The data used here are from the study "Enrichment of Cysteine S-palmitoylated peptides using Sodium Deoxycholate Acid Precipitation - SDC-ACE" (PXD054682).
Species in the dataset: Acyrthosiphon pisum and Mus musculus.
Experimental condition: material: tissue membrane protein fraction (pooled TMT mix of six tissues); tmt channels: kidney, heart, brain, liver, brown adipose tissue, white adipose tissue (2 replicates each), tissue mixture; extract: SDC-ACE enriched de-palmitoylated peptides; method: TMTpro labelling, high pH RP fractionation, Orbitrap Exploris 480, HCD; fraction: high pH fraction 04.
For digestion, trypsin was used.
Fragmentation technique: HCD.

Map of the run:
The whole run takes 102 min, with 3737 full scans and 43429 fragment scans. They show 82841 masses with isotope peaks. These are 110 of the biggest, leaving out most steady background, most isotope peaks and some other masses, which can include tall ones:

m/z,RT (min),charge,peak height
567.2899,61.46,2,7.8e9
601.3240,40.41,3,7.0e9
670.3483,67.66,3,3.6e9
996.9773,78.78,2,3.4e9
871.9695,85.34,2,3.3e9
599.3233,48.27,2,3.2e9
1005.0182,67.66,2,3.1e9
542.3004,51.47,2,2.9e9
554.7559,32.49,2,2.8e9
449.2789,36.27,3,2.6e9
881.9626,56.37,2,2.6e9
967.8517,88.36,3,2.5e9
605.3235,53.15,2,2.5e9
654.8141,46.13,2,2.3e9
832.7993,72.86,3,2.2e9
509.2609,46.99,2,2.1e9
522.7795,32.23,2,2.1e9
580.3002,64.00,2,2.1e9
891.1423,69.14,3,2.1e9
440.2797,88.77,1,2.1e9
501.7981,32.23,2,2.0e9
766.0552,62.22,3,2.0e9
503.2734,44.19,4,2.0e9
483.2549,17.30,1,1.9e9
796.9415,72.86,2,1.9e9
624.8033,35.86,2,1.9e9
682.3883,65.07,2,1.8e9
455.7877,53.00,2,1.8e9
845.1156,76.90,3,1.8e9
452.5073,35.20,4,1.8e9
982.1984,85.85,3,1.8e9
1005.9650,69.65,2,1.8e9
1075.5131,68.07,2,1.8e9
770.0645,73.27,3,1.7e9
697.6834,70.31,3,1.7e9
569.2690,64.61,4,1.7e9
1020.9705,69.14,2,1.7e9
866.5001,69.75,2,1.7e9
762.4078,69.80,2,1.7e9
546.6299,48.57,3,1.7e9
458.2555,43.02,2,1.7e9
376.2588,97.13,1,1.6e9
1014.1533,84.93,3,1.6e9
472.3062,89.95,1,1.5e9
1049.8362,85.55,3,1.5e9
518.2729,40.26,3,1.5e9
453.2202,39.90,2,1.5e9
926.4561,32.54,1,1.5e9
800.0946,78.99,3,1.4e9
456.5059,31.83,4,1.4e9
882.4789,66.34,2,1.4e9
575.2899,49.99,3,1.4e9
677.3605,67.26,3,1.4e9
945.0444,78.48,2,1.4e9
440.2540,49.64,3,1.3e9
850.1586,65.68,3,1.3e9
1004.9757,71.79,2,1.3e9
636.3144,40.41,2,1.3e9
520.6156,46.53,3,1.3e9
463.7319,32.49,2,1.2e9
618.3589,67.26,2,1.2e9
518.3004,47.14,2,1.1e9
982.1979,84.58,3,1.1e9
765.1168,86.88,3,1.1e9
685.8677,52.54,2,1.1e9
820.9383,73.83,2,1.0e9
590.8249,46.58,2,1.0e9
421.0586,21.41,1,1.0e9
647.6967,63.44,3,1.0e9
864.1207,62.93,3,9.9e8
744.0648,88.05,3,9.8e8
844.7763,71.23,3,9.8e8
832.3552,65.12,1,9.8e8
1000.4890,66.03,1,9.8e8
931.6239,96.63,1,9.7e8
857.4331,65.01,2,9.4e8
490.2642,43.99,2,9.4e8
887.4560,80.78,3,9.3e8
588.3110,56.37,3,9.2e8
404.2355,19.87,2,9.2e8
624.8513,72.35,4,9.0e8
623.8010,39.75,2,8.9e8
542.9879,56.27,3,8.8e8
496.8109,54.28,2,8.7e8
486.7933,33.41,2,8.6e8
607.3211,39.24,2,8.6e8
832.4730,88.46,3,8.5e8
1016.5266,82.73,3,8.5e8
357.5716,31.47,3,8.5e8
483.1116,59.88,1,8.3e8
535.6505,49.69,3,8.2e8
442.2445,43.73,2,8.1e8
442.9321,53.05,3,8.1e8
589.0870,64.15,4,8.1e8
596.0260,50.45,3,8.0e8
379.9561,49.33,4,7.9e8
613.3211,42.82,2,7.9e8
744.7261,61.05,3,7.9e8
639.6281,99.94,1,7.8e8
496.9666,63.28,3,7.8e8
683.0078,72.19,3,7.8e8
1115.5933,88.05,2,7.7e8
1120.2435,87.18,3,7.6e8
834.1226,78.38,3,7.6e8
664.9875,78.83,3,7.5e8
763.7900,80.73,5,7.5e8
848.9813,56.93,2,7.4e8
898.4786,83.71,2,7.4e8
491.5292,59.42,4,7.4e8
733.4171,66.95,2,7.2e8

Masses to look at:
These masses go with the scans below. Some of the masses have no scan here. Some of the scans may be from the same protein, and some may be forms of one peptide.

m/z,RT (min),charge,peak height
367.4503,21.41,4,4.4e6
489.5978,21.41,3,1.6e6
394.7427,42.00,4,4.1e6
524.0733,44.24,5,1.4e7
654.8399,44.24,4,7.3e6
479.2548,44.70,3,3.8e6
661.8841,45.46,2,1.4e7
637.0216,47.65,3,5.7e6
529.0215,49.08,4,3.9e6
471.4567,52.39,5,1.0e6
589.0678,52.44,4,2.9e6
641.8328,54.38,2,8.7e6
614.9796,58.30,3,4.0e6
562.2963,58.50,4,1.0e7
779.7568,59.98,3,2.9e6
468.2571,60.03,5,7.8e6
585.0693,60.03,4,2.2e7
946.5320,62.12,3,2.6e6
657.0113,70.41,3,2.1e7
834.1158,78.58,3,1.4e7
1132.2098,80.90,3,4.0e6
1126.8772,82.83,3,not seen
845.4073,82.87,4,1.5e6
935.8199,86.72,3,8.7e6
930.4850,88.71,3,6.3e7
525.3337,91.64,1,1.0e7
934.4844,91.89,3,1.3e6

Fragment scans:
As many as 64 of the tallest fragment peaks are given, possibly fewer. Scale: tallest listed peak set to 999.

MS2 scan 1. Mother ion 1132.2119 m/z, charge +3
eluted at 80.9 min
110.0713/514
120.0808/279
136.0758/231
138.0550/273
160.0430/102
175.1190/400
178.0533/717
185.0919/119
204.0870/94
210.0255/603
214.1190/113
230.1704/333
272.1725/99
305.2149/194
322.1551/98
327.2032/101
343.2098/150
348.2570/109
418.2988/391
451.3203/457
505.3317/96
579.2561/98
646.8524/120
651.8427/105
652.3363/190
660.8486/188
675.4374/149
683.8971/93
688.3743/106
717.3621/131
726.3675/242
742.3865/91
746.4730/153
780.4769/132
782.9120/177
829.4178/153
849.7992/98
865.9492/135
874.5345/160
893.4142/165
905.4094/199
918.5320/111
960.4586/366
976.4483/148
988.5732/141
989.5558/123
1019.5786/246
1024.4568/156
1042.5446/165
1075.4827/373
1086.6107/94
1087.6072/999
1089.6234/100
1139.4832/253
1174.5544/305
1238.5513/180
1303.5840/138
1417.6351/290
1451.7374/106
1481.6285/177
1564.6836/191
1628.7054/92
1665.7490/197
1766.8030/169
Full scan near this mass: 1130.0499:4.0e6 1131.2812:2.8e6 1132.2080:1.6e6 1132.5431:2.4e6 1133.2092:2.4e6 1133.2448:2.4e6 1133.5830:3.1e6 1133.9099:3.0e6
First choice: LK(tmtpro)EAQNTC(cam)AMLTTFNEVDMSNIQEM(ox)R
Probability: 99%
Also possible: -
Source protein: Dihydrolipoyllysine-residue succinyltransferase component of 2-oxoglutarate dehydrogenase complex, mitochondrial (Dlst, Q9D2G2)
Matched peaks: 175.1190 (y1), 322.1551 (y2), 579.2561 (y4), 893.4142 (y7), 1024.4568 (y8), 1139.4832 (y9), 1238.5513 (y10), 1481.6285 (y12), 1628.7054 (y13), 675.4374 (b3), 746.4730 (b4), 874.5345 (b5), 988.5732 (b6), 1089.6234 (b7), 660.8486 (b9++), 1451.7374 (b10), 726.3675 (b10++), 782.9120 (b11++), 742.3865 (y6-CH4SO), 829.4178 (y7-CH4SO), 960.4586 (y8-CH4SO), 1075.4827 (y9-CH4SO), 1174.5544 (y10-CH4SO), 1417.6351 (y12-CH4SO), 1665.7490 (y14-CH4SO), 1766.8030 (y15-CH4SO), 651.8427 (b9-H2O++), 652.3363 (b9-NH3++), 717.3621 (b10-H2O++), 120.0808 (immonium F), 305.2149 (tag ion)

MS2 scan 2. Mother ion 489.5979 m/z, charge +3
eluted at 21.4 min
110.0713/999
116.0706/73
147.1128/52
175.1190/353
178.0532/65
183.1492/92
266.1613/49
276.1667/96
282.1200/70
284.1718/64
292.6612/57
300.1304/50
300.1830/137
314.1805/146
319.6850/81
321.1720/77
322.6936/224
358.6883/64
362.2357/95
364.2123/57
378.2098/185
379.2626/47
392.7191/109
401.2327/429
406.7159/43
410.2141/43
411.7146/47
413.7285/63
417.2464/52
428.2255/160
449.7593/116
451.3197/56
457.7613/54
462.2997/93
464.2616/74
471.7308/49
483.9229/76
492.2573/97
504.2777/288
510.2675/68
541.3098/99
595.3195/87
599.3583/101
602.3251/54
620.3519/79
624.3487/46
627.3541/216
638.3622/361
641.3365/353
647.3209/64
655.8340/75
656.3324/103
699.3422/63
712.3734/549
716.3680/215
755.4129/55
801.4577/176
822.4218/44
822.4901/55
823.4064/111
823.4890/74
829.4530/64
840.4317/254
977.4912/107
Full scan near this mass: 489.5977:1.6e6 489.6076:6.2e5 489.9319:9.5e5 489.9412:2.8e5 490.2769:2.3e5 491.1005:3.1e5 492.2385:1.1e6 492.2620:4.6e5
First choice: (tmtpro)-GQHQAHSLER
Probability: 99%
Also possible: -
Source protein: Myelin proteolipid protein (Plp1, P60202)
Matched peaks: 175.1190 (y1), 417.2464 (y3), 504.2777 (y4), 641.3365 (y5), 321.1720 (y5++), 712.3734 (y6), 840.4317 (y7), 977.4912 (y8), 362.2357 (b1), 627.3541 (b3), 314.1805 (b3++), 755.4129 (b4), 378.2098 (b4++), 413.7285 (b5++), 822.4218 (y7-H2O), 823.4064 (y7-NH3), 411.7146 (y7-H2O++), 462.2997 (a2), 599.3583 (a3), 483.9229 (p-NH3+++), 110.0713 (immonium H)

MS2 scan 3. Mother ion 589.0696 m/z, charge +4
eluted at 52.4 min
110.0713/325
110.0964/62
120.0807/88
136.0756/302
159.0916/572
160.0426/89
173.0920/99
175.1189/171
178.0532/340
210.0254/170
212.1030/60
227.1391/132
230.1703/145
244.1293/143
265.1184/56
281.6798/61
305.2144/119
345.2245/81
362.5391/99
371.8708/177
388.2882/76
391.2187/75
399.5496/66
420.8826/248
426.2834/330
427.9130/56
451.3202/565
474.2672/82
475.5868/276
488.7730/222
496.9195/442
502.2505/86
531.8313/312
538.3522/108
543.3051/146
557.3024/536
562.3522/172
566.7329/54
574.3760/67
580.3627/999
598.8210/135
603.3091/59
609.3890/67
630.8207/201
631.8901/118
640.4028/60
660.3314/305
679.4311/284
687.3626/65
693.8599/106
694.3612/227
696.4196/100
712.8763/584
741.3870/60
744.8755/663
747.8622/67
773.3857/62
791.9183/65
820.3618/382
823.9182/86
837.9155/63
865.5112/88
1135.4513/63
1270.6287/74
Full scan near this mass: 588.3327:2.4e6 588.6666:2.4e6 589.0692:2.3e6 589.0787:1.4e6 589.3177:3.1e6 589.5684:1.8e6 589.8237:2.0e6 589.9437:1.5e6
First choice: RK(tmtpro)EEEHM(ox)IDWVEK(tmtpro)
Probability: 99%
Also possible: -
Source protein: ATP synthase peripheral stalk subunit b, mitochondrial (Atp5pb, Q9CQQ7)
Matched peaks: 451.3202 (y1), 580.3627 (y2), 679.4311 (y3), 865.5112 (y4), 488.7730 (b5++), 557.3024 (b6++), 371.8708 (b6+++), 630.8207 (b7++), 420.8826 (b7+++), 687.3626 (b8++), 744.8755 (b9++), 496.9195 (b9+++), 837.9155 (b10++), 562.3522 (y2-H2O), 281.6798 (y2-H2O++), 110.0713 (immonium H), 159.0916 (immonium W), 305.2144 (tag ion)

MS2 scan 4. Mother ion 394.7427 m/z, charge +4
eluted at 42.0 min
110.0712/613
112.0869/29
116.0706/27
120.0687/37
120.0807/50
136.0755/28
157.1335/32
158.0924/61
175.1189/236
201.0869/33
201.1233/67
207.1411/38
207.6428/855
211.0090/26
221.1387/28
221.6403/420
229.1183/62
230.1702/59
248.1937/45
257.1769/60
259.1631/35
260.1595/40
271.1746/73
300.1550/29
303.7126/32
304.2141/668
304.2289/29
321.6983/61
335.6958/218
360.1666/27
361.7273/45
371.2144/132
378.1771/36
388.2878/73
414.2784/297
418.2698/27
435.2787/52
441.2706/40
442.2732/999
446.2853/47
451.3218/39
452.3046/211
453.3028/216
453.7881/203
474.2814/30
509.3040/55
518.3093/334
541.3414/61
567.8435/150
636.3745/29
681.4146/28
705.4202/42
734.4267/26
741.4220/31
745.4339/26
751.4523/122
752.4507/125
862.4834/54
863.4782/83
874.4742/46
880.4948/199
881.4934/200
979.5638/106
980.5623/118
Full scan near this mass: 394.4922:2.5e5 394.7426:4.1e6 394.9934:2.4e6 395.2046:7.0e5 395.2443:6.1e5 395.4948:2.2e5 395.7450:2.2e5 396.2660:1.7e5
First choice: (tmtpro)-HVEAIDK(tmtpro)R
Probability: 99%
Also possible: -
Source protein: Leucine-rich repeat-containing protein 1 (Lrrc1, Q80VQ1)
Matched peaks: 175.1189 (y1), 304.2141 (y2++), 361.7273 (y3++), 418.2698 (y4++), 453.7881 (y5++), 518.3093 (y6++), 567.8435 (y7++), 442.2732 (b1), 221.6403 (b1++), 541.3414 (b2), 271.1746 (b2++), 335.6958 (b3++), 741.4220 (b4), 371.2144 (b4++), 158.0924 (y1-NH3), 705.4202 (y3-NH3), 509.3040 (y6-H2O++), 414.2784 (a1), 201.0869 (internal EA), 201.1233 (internal VE-CO), 229.1183 (internal VE), 300.1550 (internal VEA), 110.0712 (immonium H), 112.0869 (immonium R-NH3)

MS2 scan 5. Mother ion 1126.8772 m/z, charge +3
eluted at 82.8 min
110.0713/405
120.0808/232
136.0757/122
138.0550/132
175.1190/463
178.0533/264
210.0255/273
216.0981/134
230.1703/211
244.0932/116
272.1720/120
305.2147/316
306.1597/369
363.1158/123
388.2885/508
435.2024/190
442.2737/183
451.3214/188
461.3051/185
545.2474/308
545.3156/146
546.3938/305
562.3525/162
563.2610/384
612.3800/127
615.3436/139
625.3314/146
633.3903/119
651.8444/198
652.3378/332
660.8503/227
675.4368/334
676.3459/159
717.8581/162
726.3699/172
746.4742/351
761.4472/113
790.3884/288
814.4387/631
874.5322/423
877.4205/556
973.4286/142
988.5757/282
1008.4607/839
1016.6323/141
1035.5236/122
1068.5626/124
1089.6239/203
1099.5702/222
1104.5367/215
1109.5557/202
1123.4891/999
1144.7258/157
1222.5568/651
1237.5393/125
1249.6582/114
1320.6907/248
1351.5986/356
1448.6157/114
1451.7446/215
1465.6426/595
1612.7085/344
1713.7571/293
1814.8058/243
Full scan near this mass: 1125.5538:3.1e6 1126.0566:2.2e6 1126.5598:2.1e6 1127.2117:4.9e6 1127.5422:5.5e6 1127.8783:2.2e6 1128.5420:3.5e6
Relative to scan 1, this peptide measures about 16.00 Da lighter. Shared peaks include scan 1's b4, b5, b6, b7, b9++, b10, b10++ and y1. Moved by the same mass: that scan's y2 to 306.1597, y4 to 563.2610, y7 to 877.4205, y8 to 1008.4607, y9 to 1123.4891.
First choice: LK(tmtpro)EAQNTC(cam)AMLTTFNEVDMSNIQEMR
Probability: 98%
Also possible: -
Source protein: Dihydrolipoyllysine-residue succinyltransferase component of 2-oxoglutarate dehydrogenase complex, mitochondrial (Dlst, Q9D2G2)
Matched peaks: 175.1190 (y1), 306.1597 (y2), 435.2024 (y3), 563.2610 (y4), 676.3459 (y5), 790.3884 (y6), 877.4205 (y7), 1008.4607 (y8), 1123.4891 (y9), 1222.5568 (y10), 1351.5986 (y11), 1465.6426 (y12), 1612.7085 (y13), 1713.7571 (y14), 1814.8058 (y15), 546.3938 (b2), 675.4368 (b3), 746.4742 (b4), 874.5322 (b5), 988.5757 (b6), 1089.6239 (b7), 545.3156 (b7++), 1249.6582 (b8), 625.3314 (b8++), 1320.6907 (b9), 660.8503 (b9++), 1451.7446 (b10), 726.3699 (b10++), 545.2474 (y4-H2O), 1448.6157 (y12-NH3), 651.8444 (b9-H2O++), 652.3378 (b9-NH3++), 717.8581 (b10-NH3++), 216.0981 (internal NT), 244.0932 (internal NE), 363.1158 (internal C(cam)AM), 562.3525 (internal K(tmtpro)E), 633.3903 (internal K(tmtpro)EA), 761.4472 (internal K(tmtpro)EAQ), 120.0808 (immonium F), 305.2147 (tag ion)

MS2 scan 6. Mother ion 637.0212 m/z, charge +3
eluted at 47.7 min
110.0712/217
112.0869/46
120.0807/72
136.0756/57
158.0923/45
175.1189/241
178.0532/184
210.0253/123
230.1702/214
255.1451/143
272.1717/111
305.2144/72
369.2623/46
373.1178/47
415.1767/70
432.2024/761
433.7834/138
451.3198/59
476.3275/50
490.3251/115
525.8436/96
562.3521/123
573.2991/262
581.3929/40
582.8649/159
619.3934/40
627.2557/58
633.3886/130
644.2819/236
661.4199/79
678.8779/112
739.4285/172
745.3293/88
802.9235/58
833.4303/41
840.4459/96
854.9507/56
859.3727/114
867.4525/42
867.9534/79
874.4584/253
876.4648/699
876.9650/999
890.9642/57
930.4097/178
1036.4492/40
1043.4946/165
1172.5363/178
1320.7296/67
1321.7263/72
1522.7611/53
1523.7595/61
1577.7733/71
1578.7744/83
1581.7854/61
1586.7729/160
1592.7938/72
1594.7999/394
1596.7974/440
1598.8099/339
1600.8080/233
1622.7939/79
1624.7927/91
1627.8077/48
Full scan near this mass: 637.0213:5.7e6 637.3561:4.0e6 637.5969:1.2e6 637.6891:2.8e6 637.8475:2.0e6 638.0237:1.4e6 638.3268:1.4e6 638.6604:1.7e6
First choice: (tmtpro)-K(tmtpro)ELANTPDC(cam)PR
Probability: 99%
Also possible: -
Source protein: Phosphatidylinositol transfer protein beta isoform (Pitpnb, P53811)
Matched peaks: 175.1189 (y1), 272.1717 (y2), 432.2024 (y3), 644.2819 (y5), 745.3293 (y6), 859.3727 (y7), 930.4097 (y8), 1043.4946 (y9), 1172.5363 (y10), 369.2623 (b1++), 433.7834 (b2++), 490.3251 (b3++), 525.8436 (b4++), 582.8649 (b5++), 633.3886 (b6++), 739.4285 (b8++), 158.0923 (y1-NH3), 255.1451 (y2-NH3), 415.1767 (y3-NH3), 627.2557 (y5-NH3), 373.1178 (internal PDC(cam)), 112.0869 (immonium R-NH3), 305.2144 (tag ion)

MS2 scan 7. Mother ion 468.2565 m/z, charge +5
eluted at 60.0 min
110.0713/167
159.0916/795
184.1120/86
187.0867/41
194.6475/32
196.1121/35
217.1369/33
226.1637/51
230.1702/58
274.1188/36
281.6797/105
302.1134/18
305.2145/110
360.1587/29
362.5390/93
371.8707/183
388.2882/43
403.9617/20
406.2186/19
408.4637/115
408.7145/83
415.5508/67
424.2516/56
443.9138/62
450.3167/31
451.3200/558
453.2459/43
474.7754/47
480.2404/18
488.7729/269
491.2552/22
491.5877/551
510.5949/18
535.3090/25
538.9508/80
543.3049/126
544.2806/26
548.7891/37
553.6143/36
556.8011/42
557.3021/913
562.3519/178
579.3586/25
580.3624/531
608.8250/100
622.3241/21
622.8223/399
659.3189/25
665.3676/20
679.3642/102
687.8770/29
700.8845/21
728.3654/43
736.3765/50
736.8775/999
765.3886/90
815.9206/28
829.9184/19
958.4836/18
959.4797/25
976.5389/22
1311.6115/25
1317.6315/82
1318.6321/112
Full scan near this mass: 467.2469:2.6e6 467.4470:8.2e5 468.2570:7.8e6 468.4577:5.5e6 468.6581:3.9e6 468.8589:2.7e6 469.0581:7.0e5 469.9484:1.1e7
Relative to scan 3, this peptide measures about 16.00 Da lighter. Recurring here: scan 3's b5++, b6++, b6+++, y1 and y2. Moved by the same mass, divided by the ion's charge: scan 3's b7++ to 622.8223, b7+++ to 415.5508, b8++ to 679.3642, b9++ to 736.8775, b9+++ to 491.5877.
First choice: RK(tmtpro)EEEHMIDWVEK(tmtpro)
Probability: 99%
Also possible: -
Source protein: ATP synthase peripheral stalk subunit b, mitochondrial (Atp5pb, Q9CQQ7)
Matched peaks: 451.3200 (y1), 226.1637 (y1++), 580.3624 (y2), 424.2516 (b4++), 976.5389 (b5), 488.7729 (b5++), 557.3021 (b6++), 371.8707 (b6+++), 622.8223 (b7++), 415.5508 (b7+++), 679.3642 (b8++), 453.2459 (b8+++), 736.8775 (b9++), 491.5877 (b9+++), 829.9184 (b10++), 553.6143 (b10+++), 562.3519 (y2-H2O), 281.6797 (y2-H2O++), 548.7891 (b6-NH3++), 728.3654 (b9-NH3++), 274.1188 (internal DW-CO), 302.1134 (internal DW), 360.1587 (internal MID), 110.0713 (immonium H), 159.0916 (immonium W), 305.2145 (tag ion)

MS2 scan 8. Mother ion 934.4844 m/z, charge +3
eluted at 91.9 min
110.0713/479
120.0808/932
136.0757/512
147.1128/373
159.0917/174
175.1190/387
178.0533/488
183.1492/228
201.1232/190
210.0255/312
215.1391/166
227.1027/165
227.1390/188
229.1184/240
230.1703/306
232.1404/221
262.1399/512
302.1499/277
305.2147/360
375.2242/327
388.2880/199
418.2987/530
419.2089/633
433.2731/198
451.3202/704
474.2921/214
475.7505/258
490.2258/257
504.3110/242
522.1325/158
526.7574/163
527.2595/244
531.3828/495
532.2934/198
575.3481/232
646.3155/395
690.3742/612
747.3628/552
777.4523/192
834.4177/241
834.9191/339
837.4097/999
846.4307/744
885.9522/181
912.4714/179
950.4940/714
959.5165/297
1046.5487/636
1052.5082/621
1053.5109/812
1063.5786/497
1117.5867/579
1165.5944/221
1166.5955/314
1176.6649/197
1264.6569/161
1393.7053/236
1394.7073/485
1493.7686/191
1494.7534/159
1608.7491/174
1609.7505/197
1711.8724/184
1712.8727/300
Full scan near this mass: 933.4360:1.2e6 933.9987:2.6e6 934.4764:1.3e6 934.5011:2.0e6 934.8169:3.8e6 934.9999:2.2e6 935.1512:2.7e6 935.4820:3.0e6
First choice: (tmtpro)-QTADMILLDDNFASIVTGVEEGR selected as M+3
Probability: 98%
Also possible: -
Source protein: Sodium/potassium-transporting ATPase subunit alpha (A0A8R2B8U3, Acyrthosiphon pisum)
Matched peaks: 175.1190 (y1), 232.1404 (y2), 490.2258 (y4), 646.3155 (y6), 747.3628 (y7), 846.4307 (y8), 959.5165 (y9), 1046.5487 (y10), 1117.5867 (y11), 1264.6569 (y12), 1608.7491 (y15), 433.2731 (b1), 120.0808 (immonium F), 305.2147 (tag ion), 1609.7505 (y15 iso1)

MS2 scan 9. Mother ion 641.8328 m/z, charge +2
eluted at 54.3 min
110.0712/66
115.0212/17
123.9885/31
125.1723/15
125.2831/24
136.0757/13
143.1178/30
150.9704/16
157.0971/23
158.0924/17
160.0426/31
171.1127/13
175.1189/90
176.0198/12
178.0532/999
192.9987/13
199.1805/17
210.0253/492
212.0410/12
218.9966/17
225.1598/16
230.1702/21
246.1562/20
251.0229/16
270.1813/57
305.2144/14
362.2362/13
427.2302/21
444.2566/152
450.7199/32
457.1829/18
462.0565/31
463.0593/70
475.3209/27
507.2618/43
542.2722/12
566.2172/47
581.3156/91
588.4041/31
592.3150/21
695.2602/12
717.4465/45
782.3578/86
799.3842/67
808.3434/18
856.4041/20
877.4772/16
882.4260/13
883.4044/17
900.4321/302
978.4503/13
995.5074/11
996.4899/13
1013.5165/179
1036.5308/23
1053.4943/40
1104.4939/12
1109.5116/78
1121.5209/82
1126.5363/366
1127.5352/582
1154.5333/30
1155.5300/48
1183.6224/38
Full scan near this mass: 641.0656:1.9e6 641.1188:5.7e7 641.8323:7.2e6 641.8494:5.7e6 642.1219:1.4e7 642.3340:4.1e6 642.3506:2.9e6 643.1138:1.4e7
First choice: (tmtpro)-GLLEC(cam)C(cam)AR
Probability: 90%
Also possible: -
Source protein: Myelin proteolipid protein (Plp1, P60202)
Matched peaks: 175.1189 (y1), 246.1562 (y2), 566.2172 (y4), 695.2602 (y5), 808.3434 (y6), 362.2362 (b1), 475.3209 (b2), 588.4041 (b3), 717.4465 (b4), 877.4772 (b5), 158.0924 (y1-NH3), 305.2144 (tag ion)

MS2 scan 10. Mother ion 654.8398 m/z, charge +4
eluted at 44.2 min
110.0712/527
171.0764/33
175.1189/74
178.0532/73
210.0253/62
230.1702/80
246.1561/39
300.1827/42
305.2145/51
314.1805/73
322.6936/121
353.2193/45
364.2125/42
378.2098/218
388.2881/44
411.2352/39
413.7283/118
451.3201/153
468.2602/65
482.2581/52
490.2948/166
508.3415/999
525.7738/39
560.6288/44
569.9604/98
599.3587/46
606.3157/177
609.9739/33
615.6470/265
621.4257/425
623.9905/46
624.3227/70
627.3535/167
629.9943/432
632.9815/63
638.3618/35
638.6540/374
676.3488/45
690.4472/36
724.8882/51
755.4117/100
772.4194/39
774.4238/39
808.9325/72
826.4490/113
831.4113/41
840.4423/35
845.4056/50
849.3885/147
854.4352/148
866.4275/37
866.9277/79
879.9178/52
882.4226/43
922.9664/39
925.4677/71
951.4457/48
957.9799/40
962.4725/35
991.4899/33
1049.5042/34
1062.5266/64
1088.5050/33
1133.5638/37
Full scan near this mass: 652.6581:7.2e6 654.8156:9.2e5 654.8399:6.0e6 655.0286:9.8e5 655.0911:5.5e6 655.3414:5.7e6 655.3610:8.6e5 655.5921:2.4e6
Against scan 2, this peptide measures about 1149.56 Da heavier. Shared peaks include scan 2's b3, b3++, b4, b4++ and b5++.
First choice: (tmtpro)-GQHQAHSLERVC(cam)HC(triox)LGK(tmtpro)
Probability: 90%
Also possible: -
Source protein: Myelin proteolipid protein (Plp1, P60202)
Matched peaks: 451.3201 (y1), 508.3415 (y2), 621.4257 (y3), 772.4194 (y4), 490.2948 (b2), 627.3535 (b3), 314.1805 (b3++), 755.4117 (b4), 378.2098 (b4++), 826.4490 (b5), 413.7283 (b5++), 482.2581 (b6++), 525.7738 (b7++), 724.8882 (b10++), 774.4238 (b11++), 854.4352 (b12++), 569.9604 (b12+++), 922.9664 (b13++), 615.6470 (b13+++), 599.3587 (a3), 110.0712 (immonium H), 305.2145 (tag ion)

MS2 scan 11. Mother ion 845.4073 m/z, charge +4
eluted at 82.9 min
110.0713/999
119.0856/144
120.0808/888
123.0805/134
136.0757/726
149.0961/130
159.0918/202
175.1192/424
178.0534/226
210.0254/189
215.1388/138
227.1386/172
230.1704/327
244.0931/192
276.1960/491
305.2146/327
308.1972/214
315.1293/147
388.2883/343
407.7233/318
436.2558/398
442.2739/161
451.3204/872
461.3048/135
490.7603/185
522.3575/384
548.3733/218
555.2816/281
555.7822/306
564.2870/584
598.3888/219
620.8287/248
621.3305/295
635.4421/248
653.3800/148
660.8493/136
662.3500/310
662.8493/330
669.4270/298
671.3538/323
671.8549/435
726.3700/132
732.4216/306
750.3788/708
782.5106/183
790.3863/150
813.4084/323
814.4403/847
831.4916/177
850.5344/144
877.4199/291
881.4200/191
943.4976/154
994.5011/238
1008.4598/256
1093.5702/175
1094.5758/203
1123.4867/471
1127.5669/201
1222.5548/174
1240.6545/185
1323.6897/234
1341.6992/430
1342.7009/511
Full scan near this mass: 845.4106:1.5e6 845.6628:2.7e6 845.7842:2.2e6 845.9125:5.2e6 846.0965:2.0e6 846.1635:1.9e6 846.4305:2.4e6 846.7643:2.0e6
The same neutral mass as scan 5, at another charge and at about the same time. Recurring here: that scan's b9++, b10++, y1, y6, y7, y8, y9 and y10.
First choice: LK(tmtpro)EAQNTC(cam)AMLTTFNEVDMSNIQEMR
Probability: 90%
Also possible: -
Source protein: Dihydrolipoyllysine-residue succinyltransferase component of 2-oxoglutarate dehydrogenase complex, mitochondrial (Dlst, Q9D2G2)
Matched peaks: 175.1192 (y1), 790.3863 (y6), 877.4199 (y7), 1008.4598 (y8), 1123.4867 (y9), 1222.5548 (y10), 660.8493 (b9++), 726.3700 (b10++), 120.0808 (immonium F), 305.2146 (tag ion)

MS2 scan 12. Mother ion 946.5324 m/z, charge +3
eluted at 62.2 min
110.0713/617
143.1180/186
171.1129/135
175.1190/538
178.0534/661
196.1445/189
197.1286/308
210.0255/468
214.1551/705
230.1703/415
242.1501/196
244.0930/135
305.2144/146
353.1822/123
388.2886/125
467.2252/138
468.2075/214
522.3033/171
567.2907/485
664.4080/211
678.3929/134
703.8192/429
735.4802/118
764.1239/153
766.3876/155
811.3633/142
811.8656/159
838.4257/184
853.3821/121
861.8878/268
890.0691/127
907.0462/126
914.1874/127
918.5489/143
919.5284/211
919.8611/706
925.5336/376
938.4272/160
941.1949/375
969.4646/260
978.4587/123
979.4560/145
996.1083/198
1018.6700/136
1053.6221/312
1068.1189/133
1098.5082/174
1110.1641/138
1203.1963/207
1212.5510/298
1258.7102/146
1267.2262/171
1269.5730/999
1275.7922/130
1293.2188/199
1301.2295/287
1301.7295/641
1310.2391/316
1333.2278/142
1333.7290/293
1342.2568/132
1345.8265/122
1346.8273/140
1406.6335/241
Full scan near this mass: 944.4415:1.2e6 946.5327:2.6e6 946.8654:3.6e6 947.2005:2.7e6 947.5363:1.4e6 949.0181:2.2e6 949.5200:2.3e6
First choice: QIQDAIDM(ox)EK(tmtpro)AQQALVQK(tmtpro)R
Probability: 75%
Also possible: -
Source protein: ATP synthase peripheral stalk subunit b, mitochondrial (Atp5pb, Q9CQQ7), if the peptide is right
Matched peaks: 175.1190 (y1), 735.4802 (y3), 1018.6700 (y6), 1345.8265 (y9), 242.1501 (b2), 353.1822 (b3-NH3), 467.2252 (b4-H2O), 468.2075 (b4-NH3), 214.1551 (a2), 305.2144 (tag ion), 1346.8273 (y9 iso1)

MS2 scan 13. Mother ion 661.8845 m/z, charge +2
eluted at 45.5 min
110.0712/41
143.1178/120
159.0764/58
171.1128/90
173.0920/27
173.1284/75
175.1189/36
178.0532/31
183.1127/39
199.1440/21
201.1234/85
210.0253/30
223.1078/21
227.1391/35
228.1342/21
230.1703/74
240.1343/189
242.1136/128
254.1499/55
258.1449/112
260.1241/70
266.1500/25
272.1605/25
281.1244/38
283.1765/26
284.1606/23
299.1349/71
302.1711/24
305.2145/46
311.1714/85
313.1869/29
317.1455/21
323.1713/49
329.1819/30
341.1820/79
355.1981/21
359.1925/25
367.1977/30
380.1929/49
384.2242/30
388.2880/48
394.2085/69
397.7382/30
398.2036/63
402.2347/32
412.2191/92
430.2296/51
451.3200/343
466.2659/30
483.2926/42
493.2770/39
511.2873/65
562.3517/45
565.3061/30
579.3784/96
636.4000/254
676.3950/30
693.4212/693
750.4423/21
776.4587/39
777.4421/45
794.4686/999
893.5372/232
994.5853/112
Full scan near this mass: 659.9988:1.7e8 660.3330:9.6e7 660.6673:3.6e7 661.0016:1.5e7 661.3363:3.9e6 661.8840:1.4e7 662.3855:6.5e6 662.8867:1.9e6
First choice: GLSATVTGGQK(tmtpro)
Probability: 99%
Also possible: -
Source protein: Myelin proteolipid protein (Plp1, P60202)
Matched peaks: 451.3200 (y1), 579.3784 (y2), 636.4000 (y3), 693.4212 (y4), 794.4686 (y5), 397.7382 (y5++), 893.5372 (y6), 994.5853 (y7), 171.1128 (b2), 258.1449 (b3), 329.1819 (b4), 430.2296 (b5), 562.3517 (y2-NH3), 676.3950 (y4-NH3), 776.4587 (y5-H2O), 777.4421 (y5-NH3), 240.1343 (b3-H2O), 311.1714 (b4-H2O), 412.2191 (b5-H2O), 511.2873 (b6-H2O), 143.1178 (a2), 402.2347 (a5), 159.0764 (internal SA), 173.0920 (internal AT), 173.1284 (internal LS-CO), 183.1127 (internal LS-H2O), 201.1234 (internal LS), 242.1136 (internal SAT-H2O), 254.1499 (internal LSA-H2O), 260.1241 (internal SAT), 272.1605 (internal LSA), 284.1606 (internal TVT-H2O), 302.1711 (internal TVT), 359.1925 (internal SATV), 305.2145 (tag ion)

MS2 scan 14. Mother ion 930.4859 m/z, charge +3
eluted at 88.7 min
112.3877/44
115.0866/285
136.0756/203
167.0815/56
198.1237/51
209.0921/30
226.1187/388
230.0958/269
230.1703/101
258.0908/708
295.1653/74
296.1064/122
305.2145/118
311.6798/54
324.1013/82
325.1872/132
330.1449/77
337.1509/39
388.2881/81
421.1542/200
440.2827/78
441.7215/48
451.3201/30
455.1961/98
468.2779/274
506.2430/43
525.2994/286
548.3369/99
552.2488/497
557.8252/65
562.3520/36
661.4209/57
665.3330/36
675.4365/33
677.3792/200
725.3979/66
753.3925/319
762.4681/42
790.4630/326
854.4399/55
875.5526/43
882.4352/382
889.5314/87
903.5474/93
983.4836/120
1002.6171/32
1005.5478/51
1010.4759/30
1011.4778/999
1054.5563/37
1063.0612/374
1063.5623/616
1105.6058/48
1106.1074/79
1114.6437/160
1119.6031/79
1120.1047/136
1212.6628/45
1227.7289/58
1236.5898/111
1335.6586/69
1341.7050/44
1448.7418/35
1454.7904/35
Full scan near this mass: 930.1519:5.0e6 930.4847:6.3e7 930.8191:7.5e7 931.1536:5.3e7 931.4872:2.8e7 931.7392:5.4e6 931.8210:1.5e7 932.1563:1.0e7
First choice: (tmtpro)-YGPMEEPQVIEK(tmtpro)DLPC(cam)YL
Probability: 99%
Also possible: -
Source protein: Phospholipid hydroperoxide glutathione peroxidase GPX4 (Gpx4, O70325)
Matched peaks: 295.1653 (y2), 455.1961 (y3), 552.2488 (y4), 665.3330 (y5), 1212.6628 (y7), 1341.7050 (y8), 1454.7904 (y9), 468.2779 (b1), 525.2994 (b2), 753.3925 (b4), 882.4352 (b5), 1011.4778 (b6), 1236.5898 (b8), 1335.6586 (b9), 1448.7418 (b10), 1005.5478 (b12++), 1063.0612 (b13++), 1119.6031 (b14++), 1054.5563 (b13-NH3++), 440.2827 (a1), 725.3979 (a4), 854.4399 (a5), 983.4836 (a6), 198.1237 (internal PQ-CO), 226.1187 (internal PQ), 230.0958 (internal PC(cam)-CO), 258.0908 (internal PC(cam)), 296.1064 (internal C(cam)Y-CO), 324.1013 (internal C(cam)Y), 325.1872 (internal PQV), 421.1542 (internal PC(cam)Y), 548.3369 (internal K(tmtpro)D), 562.3520 (internal EK(tmtpro)), 661.4209 (internal K(tmtpro)DL), 675.4365 (internal IEK(tmtpro)), 677.3792 (internal EK(tmtpro)D), 790.4630 (internal IEK(tmtpro)D), 136.0756 (immonium Y), 305.2145 (tag ion), 1063.5623 (b13++ iso1), 1120.1047 (b14++ iso1)

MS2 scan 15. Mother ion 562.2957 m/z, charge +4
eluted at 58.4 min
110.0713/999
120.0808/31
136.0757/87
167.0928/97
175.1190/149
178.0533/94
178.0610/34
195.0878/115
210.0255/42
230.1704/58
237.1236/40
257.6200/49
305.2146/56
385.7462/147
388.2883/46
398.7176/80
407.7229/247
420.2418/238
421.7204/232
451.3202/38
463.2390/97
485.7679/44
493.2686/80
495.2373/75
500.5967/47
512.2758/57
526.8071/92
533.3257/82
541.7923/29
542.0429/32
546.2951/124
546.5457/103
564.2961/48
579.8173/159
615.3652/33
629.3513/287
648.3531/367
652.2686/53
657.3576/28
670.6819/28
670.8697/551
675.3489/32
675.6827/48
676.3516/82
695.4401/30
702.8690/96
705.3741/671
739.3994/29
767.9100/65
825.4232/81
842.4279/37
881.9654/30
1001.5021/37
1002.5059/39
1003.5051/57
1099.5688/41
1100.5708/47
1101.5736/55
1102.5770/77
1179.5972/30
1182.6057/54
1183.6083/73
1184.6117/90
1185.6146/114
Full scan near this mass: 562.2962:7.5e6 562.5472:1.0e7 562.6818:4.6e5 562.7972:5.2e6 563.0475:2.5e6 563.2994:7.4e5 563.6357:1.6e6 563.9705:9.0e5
First choice: (tmtpro)-DIDGHM(ox)VC(cam)LDK(tmtpro)YR
Probability: 99%
Also possible: -
Source protein: Phospholipid hydroperoxide glutathione peroxidase GPX4 (Gpx4, O70325)
Matched peaks: 175.1190 (y1), 385.7462 (y3++), 579.8173 (y6++), 629.3513 (y7++), 702.8690 (y8++), 420.2418 (b1), 533.3257 (b2), 648.3531 (b3), 705.3741 (b4), 842.4279 (b5), 421.7204 (b5++), 495.2373 (b6++), 670.8697 (y8-CH4SO++), 546.2951 (p-CH4SO++++), 167.0928 (internal GH-CO), 195.0878 (internal GH), 110.0713 (immonium H), 136.0757 (immonium Y), 305.2146 (tag ion), 546.5457 (p-CH4SO++++ iso1)

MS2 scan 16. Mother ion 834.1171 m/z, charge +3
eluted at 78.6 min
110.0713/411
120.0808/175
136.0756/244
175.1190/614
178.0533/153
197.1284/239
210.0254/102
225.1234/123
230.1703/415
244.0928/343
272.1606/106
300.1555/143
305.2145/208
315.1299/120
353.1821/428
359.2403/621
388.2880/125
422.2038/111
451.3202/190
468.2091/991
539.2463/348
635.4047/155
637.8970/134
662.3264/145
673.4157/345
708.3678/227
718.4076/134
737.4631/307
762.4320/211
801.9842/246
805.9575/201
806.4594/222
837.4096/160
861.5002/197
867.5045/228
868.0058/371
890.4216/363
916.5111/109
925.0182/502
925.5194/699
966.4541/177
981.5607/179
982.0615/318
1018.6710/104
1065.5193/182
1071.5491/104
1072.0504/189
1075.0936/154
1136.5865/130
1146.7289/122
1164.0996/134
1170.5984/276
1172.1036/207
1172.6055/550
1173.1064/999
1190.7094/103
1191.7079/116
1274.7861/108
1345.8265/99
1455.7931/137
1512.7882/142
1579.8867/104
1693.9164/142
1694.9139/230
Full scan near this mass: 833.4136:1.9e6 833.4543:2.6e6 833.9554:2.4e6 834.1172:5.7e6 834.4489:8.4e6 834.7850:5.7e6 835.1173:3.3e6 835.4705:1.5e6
First choice: (tmtpro)-GYSYDLK(tmtpro)VEEAYDLAR
Probability: 90%
Also possible: -
Source protein: Proteasome subunit beta type-5 (Psmb5, O55234)
Matched peaks: 175.1190 (y1), 359.2403 (y3), 708.3678 (y6), 837.4096 (y7), 966.4541 (y8), 1065.5193 (y9), 805.9575 (y11++), 890.4216 (b5), 718.4076 (b7++), 1071.5491 (b13++), 136.0756 (immonium Y), 305.2145 (tag ion), 806.4594 (y11++ iso1), 1072.0504 (b13++ iso1)

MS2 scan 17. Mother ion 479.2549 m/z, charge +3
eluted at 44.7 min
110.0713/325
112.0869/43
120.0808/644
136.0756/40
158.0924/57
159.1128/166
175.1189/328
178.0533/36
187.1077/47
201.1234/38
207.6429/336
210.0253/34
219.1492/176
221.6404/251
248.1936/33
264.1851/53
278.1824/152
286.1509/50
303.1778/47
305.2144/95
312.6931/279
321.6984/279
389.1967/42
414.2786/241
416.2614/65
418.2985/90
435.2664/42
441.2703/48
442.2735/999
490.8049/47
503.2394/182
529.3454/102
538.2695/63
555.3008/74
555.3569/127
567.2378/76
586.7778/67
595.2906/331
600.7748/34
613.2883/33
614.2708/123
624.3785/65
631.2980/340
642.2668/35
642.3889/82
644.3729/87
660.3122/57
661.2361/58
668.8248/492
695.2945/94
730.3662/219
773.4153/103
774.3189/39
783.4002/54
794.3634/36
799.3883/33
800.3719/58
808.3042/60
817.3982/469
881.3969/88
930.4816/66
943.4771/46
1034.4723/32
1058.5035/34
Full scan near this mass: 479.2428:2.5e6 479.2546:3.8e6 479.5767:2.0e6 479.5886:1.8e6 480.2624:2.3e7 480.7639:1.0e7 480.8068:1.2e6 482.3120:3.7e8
First choice: (tmtpro)-HISVQNM(ox)MR
Probability: 55%
Also possible: (tmtpro)-HISVQNMM(ox)R (40%)
These differ only in where the modification sits.
Source protein: ATP synthase peripheral stalk subunit b, mitochondrial (Atp5pb, Q9CQQ7)
Matched peaks under the best match: 175.1189 (y1), 567.2378 (y4), 695.2945 (y5), 794.3634 (y6), 881.3969 (y7), 442.2735 (b1), 221.6404 (b1++), 555.3569 (b2), 278.1824 (b2++), 642.3889 (b3), 321.6984 (b3++), 435.2664 (b5++), 158.0924 (y1-NH3), 389.1967 (y3-CH4SO), 503.2394 (y4-CH4SO), 631.2980 (y5-CH4SO), 730.3662 (y6-CH4SO), 817.3982 (y7-CH4SO), 930.4816 (y8-CH4SO), 624.3785 (b3-H2O), 312.6931 (b3-H2O++), 414.2786 (a1), 110.0713 (immonium H), 112.0869 (immonium R-NH3), 305.2144 (tag ion)

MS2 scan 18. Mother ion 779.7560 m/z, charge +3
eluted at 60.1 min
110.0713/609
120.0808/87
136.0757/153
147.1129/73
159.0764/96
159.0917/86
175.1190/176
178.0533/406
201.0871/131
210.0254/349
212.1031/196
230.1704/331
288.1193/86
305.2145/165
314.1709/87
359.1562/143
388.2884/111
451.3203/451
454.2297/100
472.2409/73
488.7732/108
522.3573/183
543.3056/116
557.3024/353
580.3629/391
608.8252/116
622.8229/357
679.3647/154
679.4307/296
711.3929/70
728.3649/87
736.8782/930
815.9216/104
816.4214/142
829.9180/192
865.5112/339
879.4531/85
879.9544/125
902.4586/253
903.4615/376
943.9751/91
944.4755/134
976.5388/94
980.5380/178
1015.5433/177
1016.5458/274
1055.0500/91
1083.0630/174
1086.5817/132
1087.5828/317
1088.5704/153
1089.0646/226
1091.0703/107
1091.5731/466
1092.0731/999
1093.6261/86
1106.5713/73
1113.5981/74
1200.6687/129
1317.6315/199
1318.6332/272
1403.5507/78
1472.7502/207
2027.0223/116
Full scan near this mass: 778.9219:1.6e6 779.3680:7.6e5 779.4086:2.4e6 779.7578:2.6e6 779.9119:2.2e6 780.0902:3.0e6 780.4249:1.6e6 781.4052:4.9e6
Same neutral mass as scan 7, at another charge and at about the same time. Shared peaks include that scan's b5++, b6++, b7++, b8++, b9++, b10++, y1 and y2.
First choice: RK(tmtpro)EEEHMIDWVEK(tmtpro)
Probability: 99%
Also possible: -
Source protein: ATP synthase peripheral stalk subunit b, mitochondrial (Atp5pb, Q9CQQ7)
Matched peaks: 451.3203 (y1), 580.3629 (y2), 679.4307 (y3), 865.5112 (y4), 980.5380 (y5), 1093.6261 (y6), 1091.0703 (y12++), 976.5388 (b5), 488.7732 (b5++), 1113.5981 (b6), 557.3024 (b6++), 622.8229 (b7++), 679.3647 (b8++), 1472.7502 (b9), 736.8782 (b9++), 829.9180 (b10++), 879.4531 (b11++), 943.9751 (b12++), 728.3649 (b9-NH3++), 110.0713 (immonium H), 159.0917 (immonium W), 305.2145 (tag ion), 879.9544 (b11++ iso1), 944.4755 (b12++ iso1)

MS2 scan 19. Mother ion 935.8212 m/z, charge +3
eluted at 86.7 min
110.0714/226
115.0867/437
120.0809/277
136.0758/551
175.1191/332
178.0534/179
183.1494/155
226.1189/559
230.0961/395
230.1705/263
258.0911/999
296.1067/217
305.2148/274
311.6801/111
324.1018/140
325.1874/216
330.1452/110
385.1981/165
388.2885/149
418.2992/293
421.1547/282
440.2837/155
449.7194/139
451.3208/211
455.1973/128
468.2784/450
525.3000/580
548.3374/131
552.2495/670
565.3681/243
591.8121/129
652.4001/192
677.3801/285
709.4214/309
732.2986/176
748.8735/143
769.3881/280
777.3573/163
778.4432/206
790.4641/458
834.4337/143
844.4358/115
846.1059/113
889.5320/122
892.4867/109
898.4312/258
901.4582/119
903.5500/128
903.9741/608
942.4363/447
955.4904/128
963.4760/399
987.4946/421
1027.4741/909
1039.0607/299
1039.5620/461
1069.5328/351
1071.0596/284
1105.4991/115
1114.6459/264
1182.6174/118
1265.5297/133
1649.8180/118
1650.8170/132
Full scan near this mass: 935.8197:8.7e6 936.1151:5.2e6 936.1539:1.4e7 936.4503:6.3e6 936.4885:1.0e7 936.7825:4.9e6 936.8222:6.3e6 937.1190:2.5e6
Compared with scan 14, this peptide measures about 16.01 Da heavier. Recurring here: scan 14's b1, b2, y3 and y4. Shifted by that mass, divided by the ion's charge: scan 14's b4 to 769.3881, b5 to 898.4312, b6 to 1027.4741, b13++ to 1071.0596.
First choice: (tmtpro)-YGPM(ox)EEPQVIEK(tmtpro)DLPC(cam)YL
Probability: 90%
Also possible: -
Source protein: Phospholipid hydroperoxide glutathione peroxidase GPX4 (Gpx4, O70325)
Matched peaks: 455.1973 (y3), 552.2495 (y4), 468.2784 (b1), 525.3000 (b2), 769.3881 (b4), 898.4312 (b5), 1027.4741 (b6), 1071.0596 (b13++), 834.4337 (b5-CH4SO), 963.4760 (b6-CH4SO), 440.2837 (a1), 325.1874 (internal PQV), 421.1547 (internal PC(cam)Y), 677.3801 (internal EK(tmtpro)D), 790.4641 (internal IEK(tmtpro)D), 136.0758 (immonium Y), 305.2148 (tag ion)

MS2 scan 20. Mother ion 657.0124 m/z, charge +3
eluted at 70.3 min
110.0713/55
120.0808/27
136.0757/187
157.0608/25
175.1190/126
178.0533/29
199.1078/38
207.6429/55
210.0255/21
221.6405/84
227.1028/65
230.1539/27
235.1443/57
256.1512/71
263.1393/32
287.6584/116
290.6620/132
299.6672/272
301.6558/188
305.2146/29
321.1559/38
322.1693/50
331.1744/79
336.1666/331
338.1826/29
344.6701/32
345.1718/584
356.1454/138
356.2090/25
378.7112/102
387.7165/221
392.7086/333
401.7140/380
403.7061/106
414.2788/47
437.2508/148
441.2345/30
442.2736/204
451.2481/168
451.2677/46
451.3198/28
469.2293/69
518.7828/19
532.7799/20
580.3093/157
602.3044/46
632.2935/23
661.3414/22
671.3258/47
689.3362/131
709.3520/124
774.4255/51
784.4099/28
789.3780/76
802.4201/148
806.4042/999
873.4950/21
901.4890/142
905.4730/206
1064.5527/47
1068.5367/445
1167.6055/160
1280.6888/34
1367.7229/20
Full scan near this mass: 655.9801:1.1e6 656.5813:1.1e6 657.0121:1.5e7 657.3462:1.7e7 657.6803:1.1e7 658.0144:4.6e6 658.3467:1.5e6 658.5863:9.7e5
First choice: (tmtpro)-HC(cam)SLVYVPEEIYR
Probability: 99%
Also possible: -
Source protein: Leucine-rich repeat-containing protein 1 (Lrrc1, Q80VQ1)
Matched peaks: 175.1190 (y1), 338.1826 (y2), 451.2677 (y3), 580.3093 (y4), 290.6620 (y4++), 709.3520 (y5), 806.4042 (y6), 403.7061 (y6++), 905.4730 (y7), 1068.5367 (y8), 1167.6055 (y9), 1280.6888 (y10), 1367.7229 (y11), 442.2736 (b1), 221.6405 (b1++), 602.3044 (b2), 301.6558 (b2++), 689.3362 (b3), 345.1718 (b3++), 802.4201 (b4), 401.7140 (b4++), 901.4890 (b5), 451.2481 (b5++), 1064.5527 (b6), 532.7799 (b6++), 321.1559 (y2-NH3), 789.3780 (y6-NH3), 671.3258 (b3-H2O), 336.1666 (b3-H2O++), 784.4099 (b4-H2O), 392.7086 (b4-H2O++), 414.2788 (a1), 661.3414 (a3), 774.4255 (a4), 873.4950 (a5), 199.1078 (internal PE-CO), 227.1028 (internal PE), 235.1443 (internal VY-CO), 263.1393 (internal VY), 356.1454 (internal PEE), 469.2293 (internal PEEI), 632.2935 (internal PEEIY), 110.0713 (immonium H), 136.0757 (immonium Y), 305.2146 (tag ion)

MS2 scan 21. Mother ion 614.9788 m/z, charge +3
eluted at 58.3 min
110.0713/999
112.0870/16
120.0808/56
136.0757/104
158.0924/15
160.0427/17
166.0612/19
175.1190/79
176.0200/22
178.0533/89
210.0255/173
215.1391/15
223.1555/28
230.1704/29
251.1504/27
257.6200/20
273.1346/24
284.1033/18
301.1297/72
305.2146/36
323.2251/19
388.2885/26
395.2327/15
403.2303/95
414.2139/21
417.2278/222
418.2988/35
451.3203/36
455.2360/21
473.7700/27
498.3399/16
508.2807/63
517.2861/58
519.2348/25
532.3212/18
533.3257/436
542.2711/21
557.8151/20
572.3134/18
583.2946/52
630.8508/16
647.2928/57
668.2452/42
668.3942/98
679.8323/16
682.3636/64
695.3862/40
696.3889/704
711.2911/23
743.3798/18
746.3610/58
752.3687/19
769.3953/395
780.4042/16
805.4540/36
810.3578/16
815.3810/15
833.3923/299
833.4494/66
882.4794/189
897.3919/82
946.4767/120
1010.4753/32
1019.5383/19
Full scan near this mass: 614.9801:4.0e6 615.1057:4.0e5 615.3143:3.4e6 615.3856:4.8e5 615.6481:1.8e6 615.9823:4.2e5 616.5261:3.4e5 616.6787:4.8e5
First choice: (tmtpro)-LDYHISVQNM(ox)M(ox)R
Probability: 99%
Also possible: -
Source protein: ATP synthase peripheral stalk subunit b, mitochondrial (Atp5pb, Q9CQQ7)
Matched peaks: 175.1190 (y1), 711.2911 (y5), 810.3578 (y6), 897.3919 (y7), 1010.4753 (y8), 418.2988 (b1), 533.3257 (b2), 696.3889 (b3), 833.4494 (b4), 417.2278 (b4++), 473.7700 (b5++), 517.2861 (b6++), 630.8508 (b8++), 158.0924 (y1-NH3), 519.2348 (y4-CH4SO), 746.3610 (y6-CH4SO), 833.3923 (y7-CH4SO), 946.4767 (y8-CH4SO), 647.2928 (y10-NH3++), 508.2807 (b6-H2O++), 557.8151 (b7-H2O++), 668.3942 (a3), 805.4540 (a4), 223.1555 (internal HI-CO), 251.1504 (internal HI), 273.1346 (internal YH-CO), 301.1297 (internal YH), 414.2139 (internal YHI), 110.0713 (immonium H), 112.0870 (immonium R-NH3), 136.0757 (immonium Y), 305.2146 (tag ion)

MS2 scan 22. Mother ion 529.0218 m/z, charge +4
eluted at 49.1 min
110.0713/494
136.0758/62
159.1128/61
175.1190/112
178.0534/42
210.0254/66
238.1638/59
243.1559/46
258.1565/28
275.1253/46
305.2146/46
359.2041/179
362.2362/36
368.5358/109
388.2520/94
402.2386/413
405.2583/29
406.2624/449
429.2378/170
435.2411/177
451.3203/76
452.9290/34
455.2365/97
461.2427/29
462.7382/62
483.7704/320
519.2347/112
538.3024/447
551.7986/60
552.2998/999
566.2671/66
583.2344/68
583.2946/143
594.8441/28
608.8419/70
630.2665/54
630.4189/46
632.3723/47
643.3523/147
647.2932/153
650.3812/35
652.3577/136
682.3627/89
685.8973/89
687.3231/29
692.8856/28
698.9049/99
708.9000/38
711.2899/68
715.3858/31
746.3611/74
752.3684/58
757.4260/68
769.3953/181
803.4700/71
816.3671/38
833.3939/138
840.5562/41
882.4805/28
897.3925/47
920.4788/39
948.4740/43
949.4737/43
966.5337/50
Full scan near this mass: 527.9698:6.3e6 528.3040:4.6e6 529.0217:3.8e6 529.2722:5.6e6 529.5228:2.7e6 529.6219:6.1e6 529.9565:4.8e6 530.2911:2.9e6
Against scan 21, this peptide measures about 270.14 Da heavier. The peaks in common include that scan's y1, y5 and y7. Shifted by that mass, divided by the ion's charge: scan 21's b2 to 803.4700 (b4 here), b3 to 966.5337 (b5 here), b4++ to 552.2998 (b6++ here), b5++ to 608.8419 (b7++ here), b6++ to 652.3577 (b8++ here).
First choice: (tmtpro)-NRLDYHISVQNM(ox)M(ox)R
Probability: 99%
Also possible: -
Source protein: ATP synthase peripheral stalk subunit b, mitochondrial (Atp5pb, Q9CQQ7)
Matched peaks: 175.1190 (y1), 583.2344 (y4), 711.2899 (y5), 897.3925 (y7), 803.4700 (b4), 402.2386 (b4++), 966.5337 (b5), 483.7704 (b5++), 552.2998 (b6++), 368.5358 (b6+++), 608.8419 (b7++), 652.3577 (b8++), 435.2411 (b8+++), 258.1565 (y2-CH4SO), 519.2347 (y4-CH4SO), 746.3611 (y6-CH4SO), 833.3939 (y7-CH4SO), 647.2932 (y10-NH3++), 643.3523 (b8-H2O++), 692.8856 (b9-H2O++), 110.0713 (immonium H), 136.0758 (immonium Y), 305.2146 (tag ion)

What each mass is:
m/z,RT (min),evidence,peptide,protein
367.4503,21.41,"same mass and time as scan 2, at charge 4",(tmtpro)-GQHQAHSLER,Plp1
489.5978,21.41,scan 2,(tmtpro)-GQHQAHSLER,Plp1
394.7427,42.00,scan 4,(tmtpro)-HVEAIDK(tmtpro)R,Lrrc1
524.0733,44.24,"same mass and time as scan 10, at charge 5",(tmtpro)-GQHQAHSLERVC(cam)HC(triox)LGK(tmtpro),Plp1
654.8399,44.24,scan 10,(tmtpro)-GQHQAHSLERVC(cam)HC(triox)LGK(tmtpro),Plp1
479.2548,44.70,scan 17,(tmtpro)-HISVQNM(ox)MR (site uncertain),Atp5pb
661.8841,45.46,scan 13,GLSATVTGGQK(tmtpro),Plp1
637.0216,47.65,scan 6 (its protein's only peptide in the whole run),(tmtpro)-K(tmtpro)ELANTPDC(cam)PR,Pitpnb (rests on one peptide)
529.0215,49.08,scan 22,(tmtpro)-NRLDYHISVQNM(ox)M(ox)R,Atp5pb
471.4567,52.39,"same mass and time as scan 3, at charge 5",RK(tmtpro)EEEHM(ox)IDWVEK(tmtpro),Atp5pb
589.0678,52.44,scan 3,RK(tmtpro)EEEHM(ox)IDWVEK(tmtpro),Atp5pb
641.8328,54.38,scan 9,(tmtpro)-GLLEC(cam)C(cam)AR,Plp1
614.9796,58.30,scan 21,(tmtpro)-LDYHISVQNM(ox)M(ox)R,Atp5pb
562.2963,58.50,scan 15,(tmtpro)-DIDGHM(ox)VC(cam)LDK(tmtpro)YR,Gpx4
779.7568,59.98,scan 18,RK(tmtpro)EEEHMIDWVEK(tmtpro),Atp5pb
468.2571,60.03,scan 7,RK(tmtpro)EEEHMIDWVEK(tmtpro),Atp5pb
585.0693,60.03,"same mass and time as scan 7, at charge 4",RK(tmtpro)EEEHMIDWVEK(tmtpro),Atp5pb
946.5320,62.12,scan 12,QIQDAIDM(ox)EK(tmtpro)AQQALVQK(tmtpro)R (uncertain),"Atp5pb, if the peptide is right"
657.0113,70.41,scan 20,(tmtpro)-HC(cam)SLVYVPEEIYR,Lrrc1
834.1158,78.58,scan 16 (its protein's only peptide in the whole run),(tmtpro)-GYSYDLK(tmtpro)VEEAYDLAR,Psmb5 (rests on one peptide)
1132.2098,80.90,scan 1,LK(tmtpro)EAQNTC(cam)AMLTTFNEVDMSNIQEM(ox)R,Dlst
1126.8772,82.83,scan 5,LK(tmtpro)EAQNTC(cam)AMLTTFNEVDMSNIQEMR,Dlst
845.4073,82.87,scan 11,LK(tmtpro)EAQNTC(cam)AMLTTFNEVDMSNIQEMR,Dlst
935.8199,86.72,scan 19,(tmtpro)-YGPM(ox)EEPQVIEK(tmtpro)DLPC(cam)YL,Gpx4
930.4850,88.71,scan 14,(tmtpro)-YGPMEEPQVIEK(tmtpro)DLPC(cam)YL,Gpx4
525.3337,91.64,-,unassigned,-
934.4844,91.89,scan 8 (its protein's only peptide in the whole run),(tmtpro)-QTADMILLDDNFASIVTGVEEGR selected as M+3,Sodium/potassium-transporting ATPase subunit alpha (A0A8R2B8U3) (rests on one peptide)

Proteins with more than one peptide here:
- Scans 2, 9, 10 and 13: 4 peptides of Myelin proteolipid protein (Plp1, P60202). These scans cover residues 2-9, 112-122 and 128-144 of its 277 residues.
- Scans 3, 7, 17, 18, 21 and 22: 4 peptides of ATP synthase peripheral stalk subunit b, mitochondrial (Atp5pb, Q9CQQ7). These scans cover residues 195-221 of its 256 residues. Scan 12 may belong here too.
- Scans 4 and 20: 2 peptides of Leucine-rich repeat-containing protein 1 (Lrrc1, Q80VQ1). These scans cover residues 13-33 of its 524 residues.
- Scans 14, 15 and 19: 2 peptides of Phospholipid hydroperoxide glutathione peroxidase GPX4 (Gpx4, O70325). These scans cover residues 48-60 and 180-197 of its 197 residues.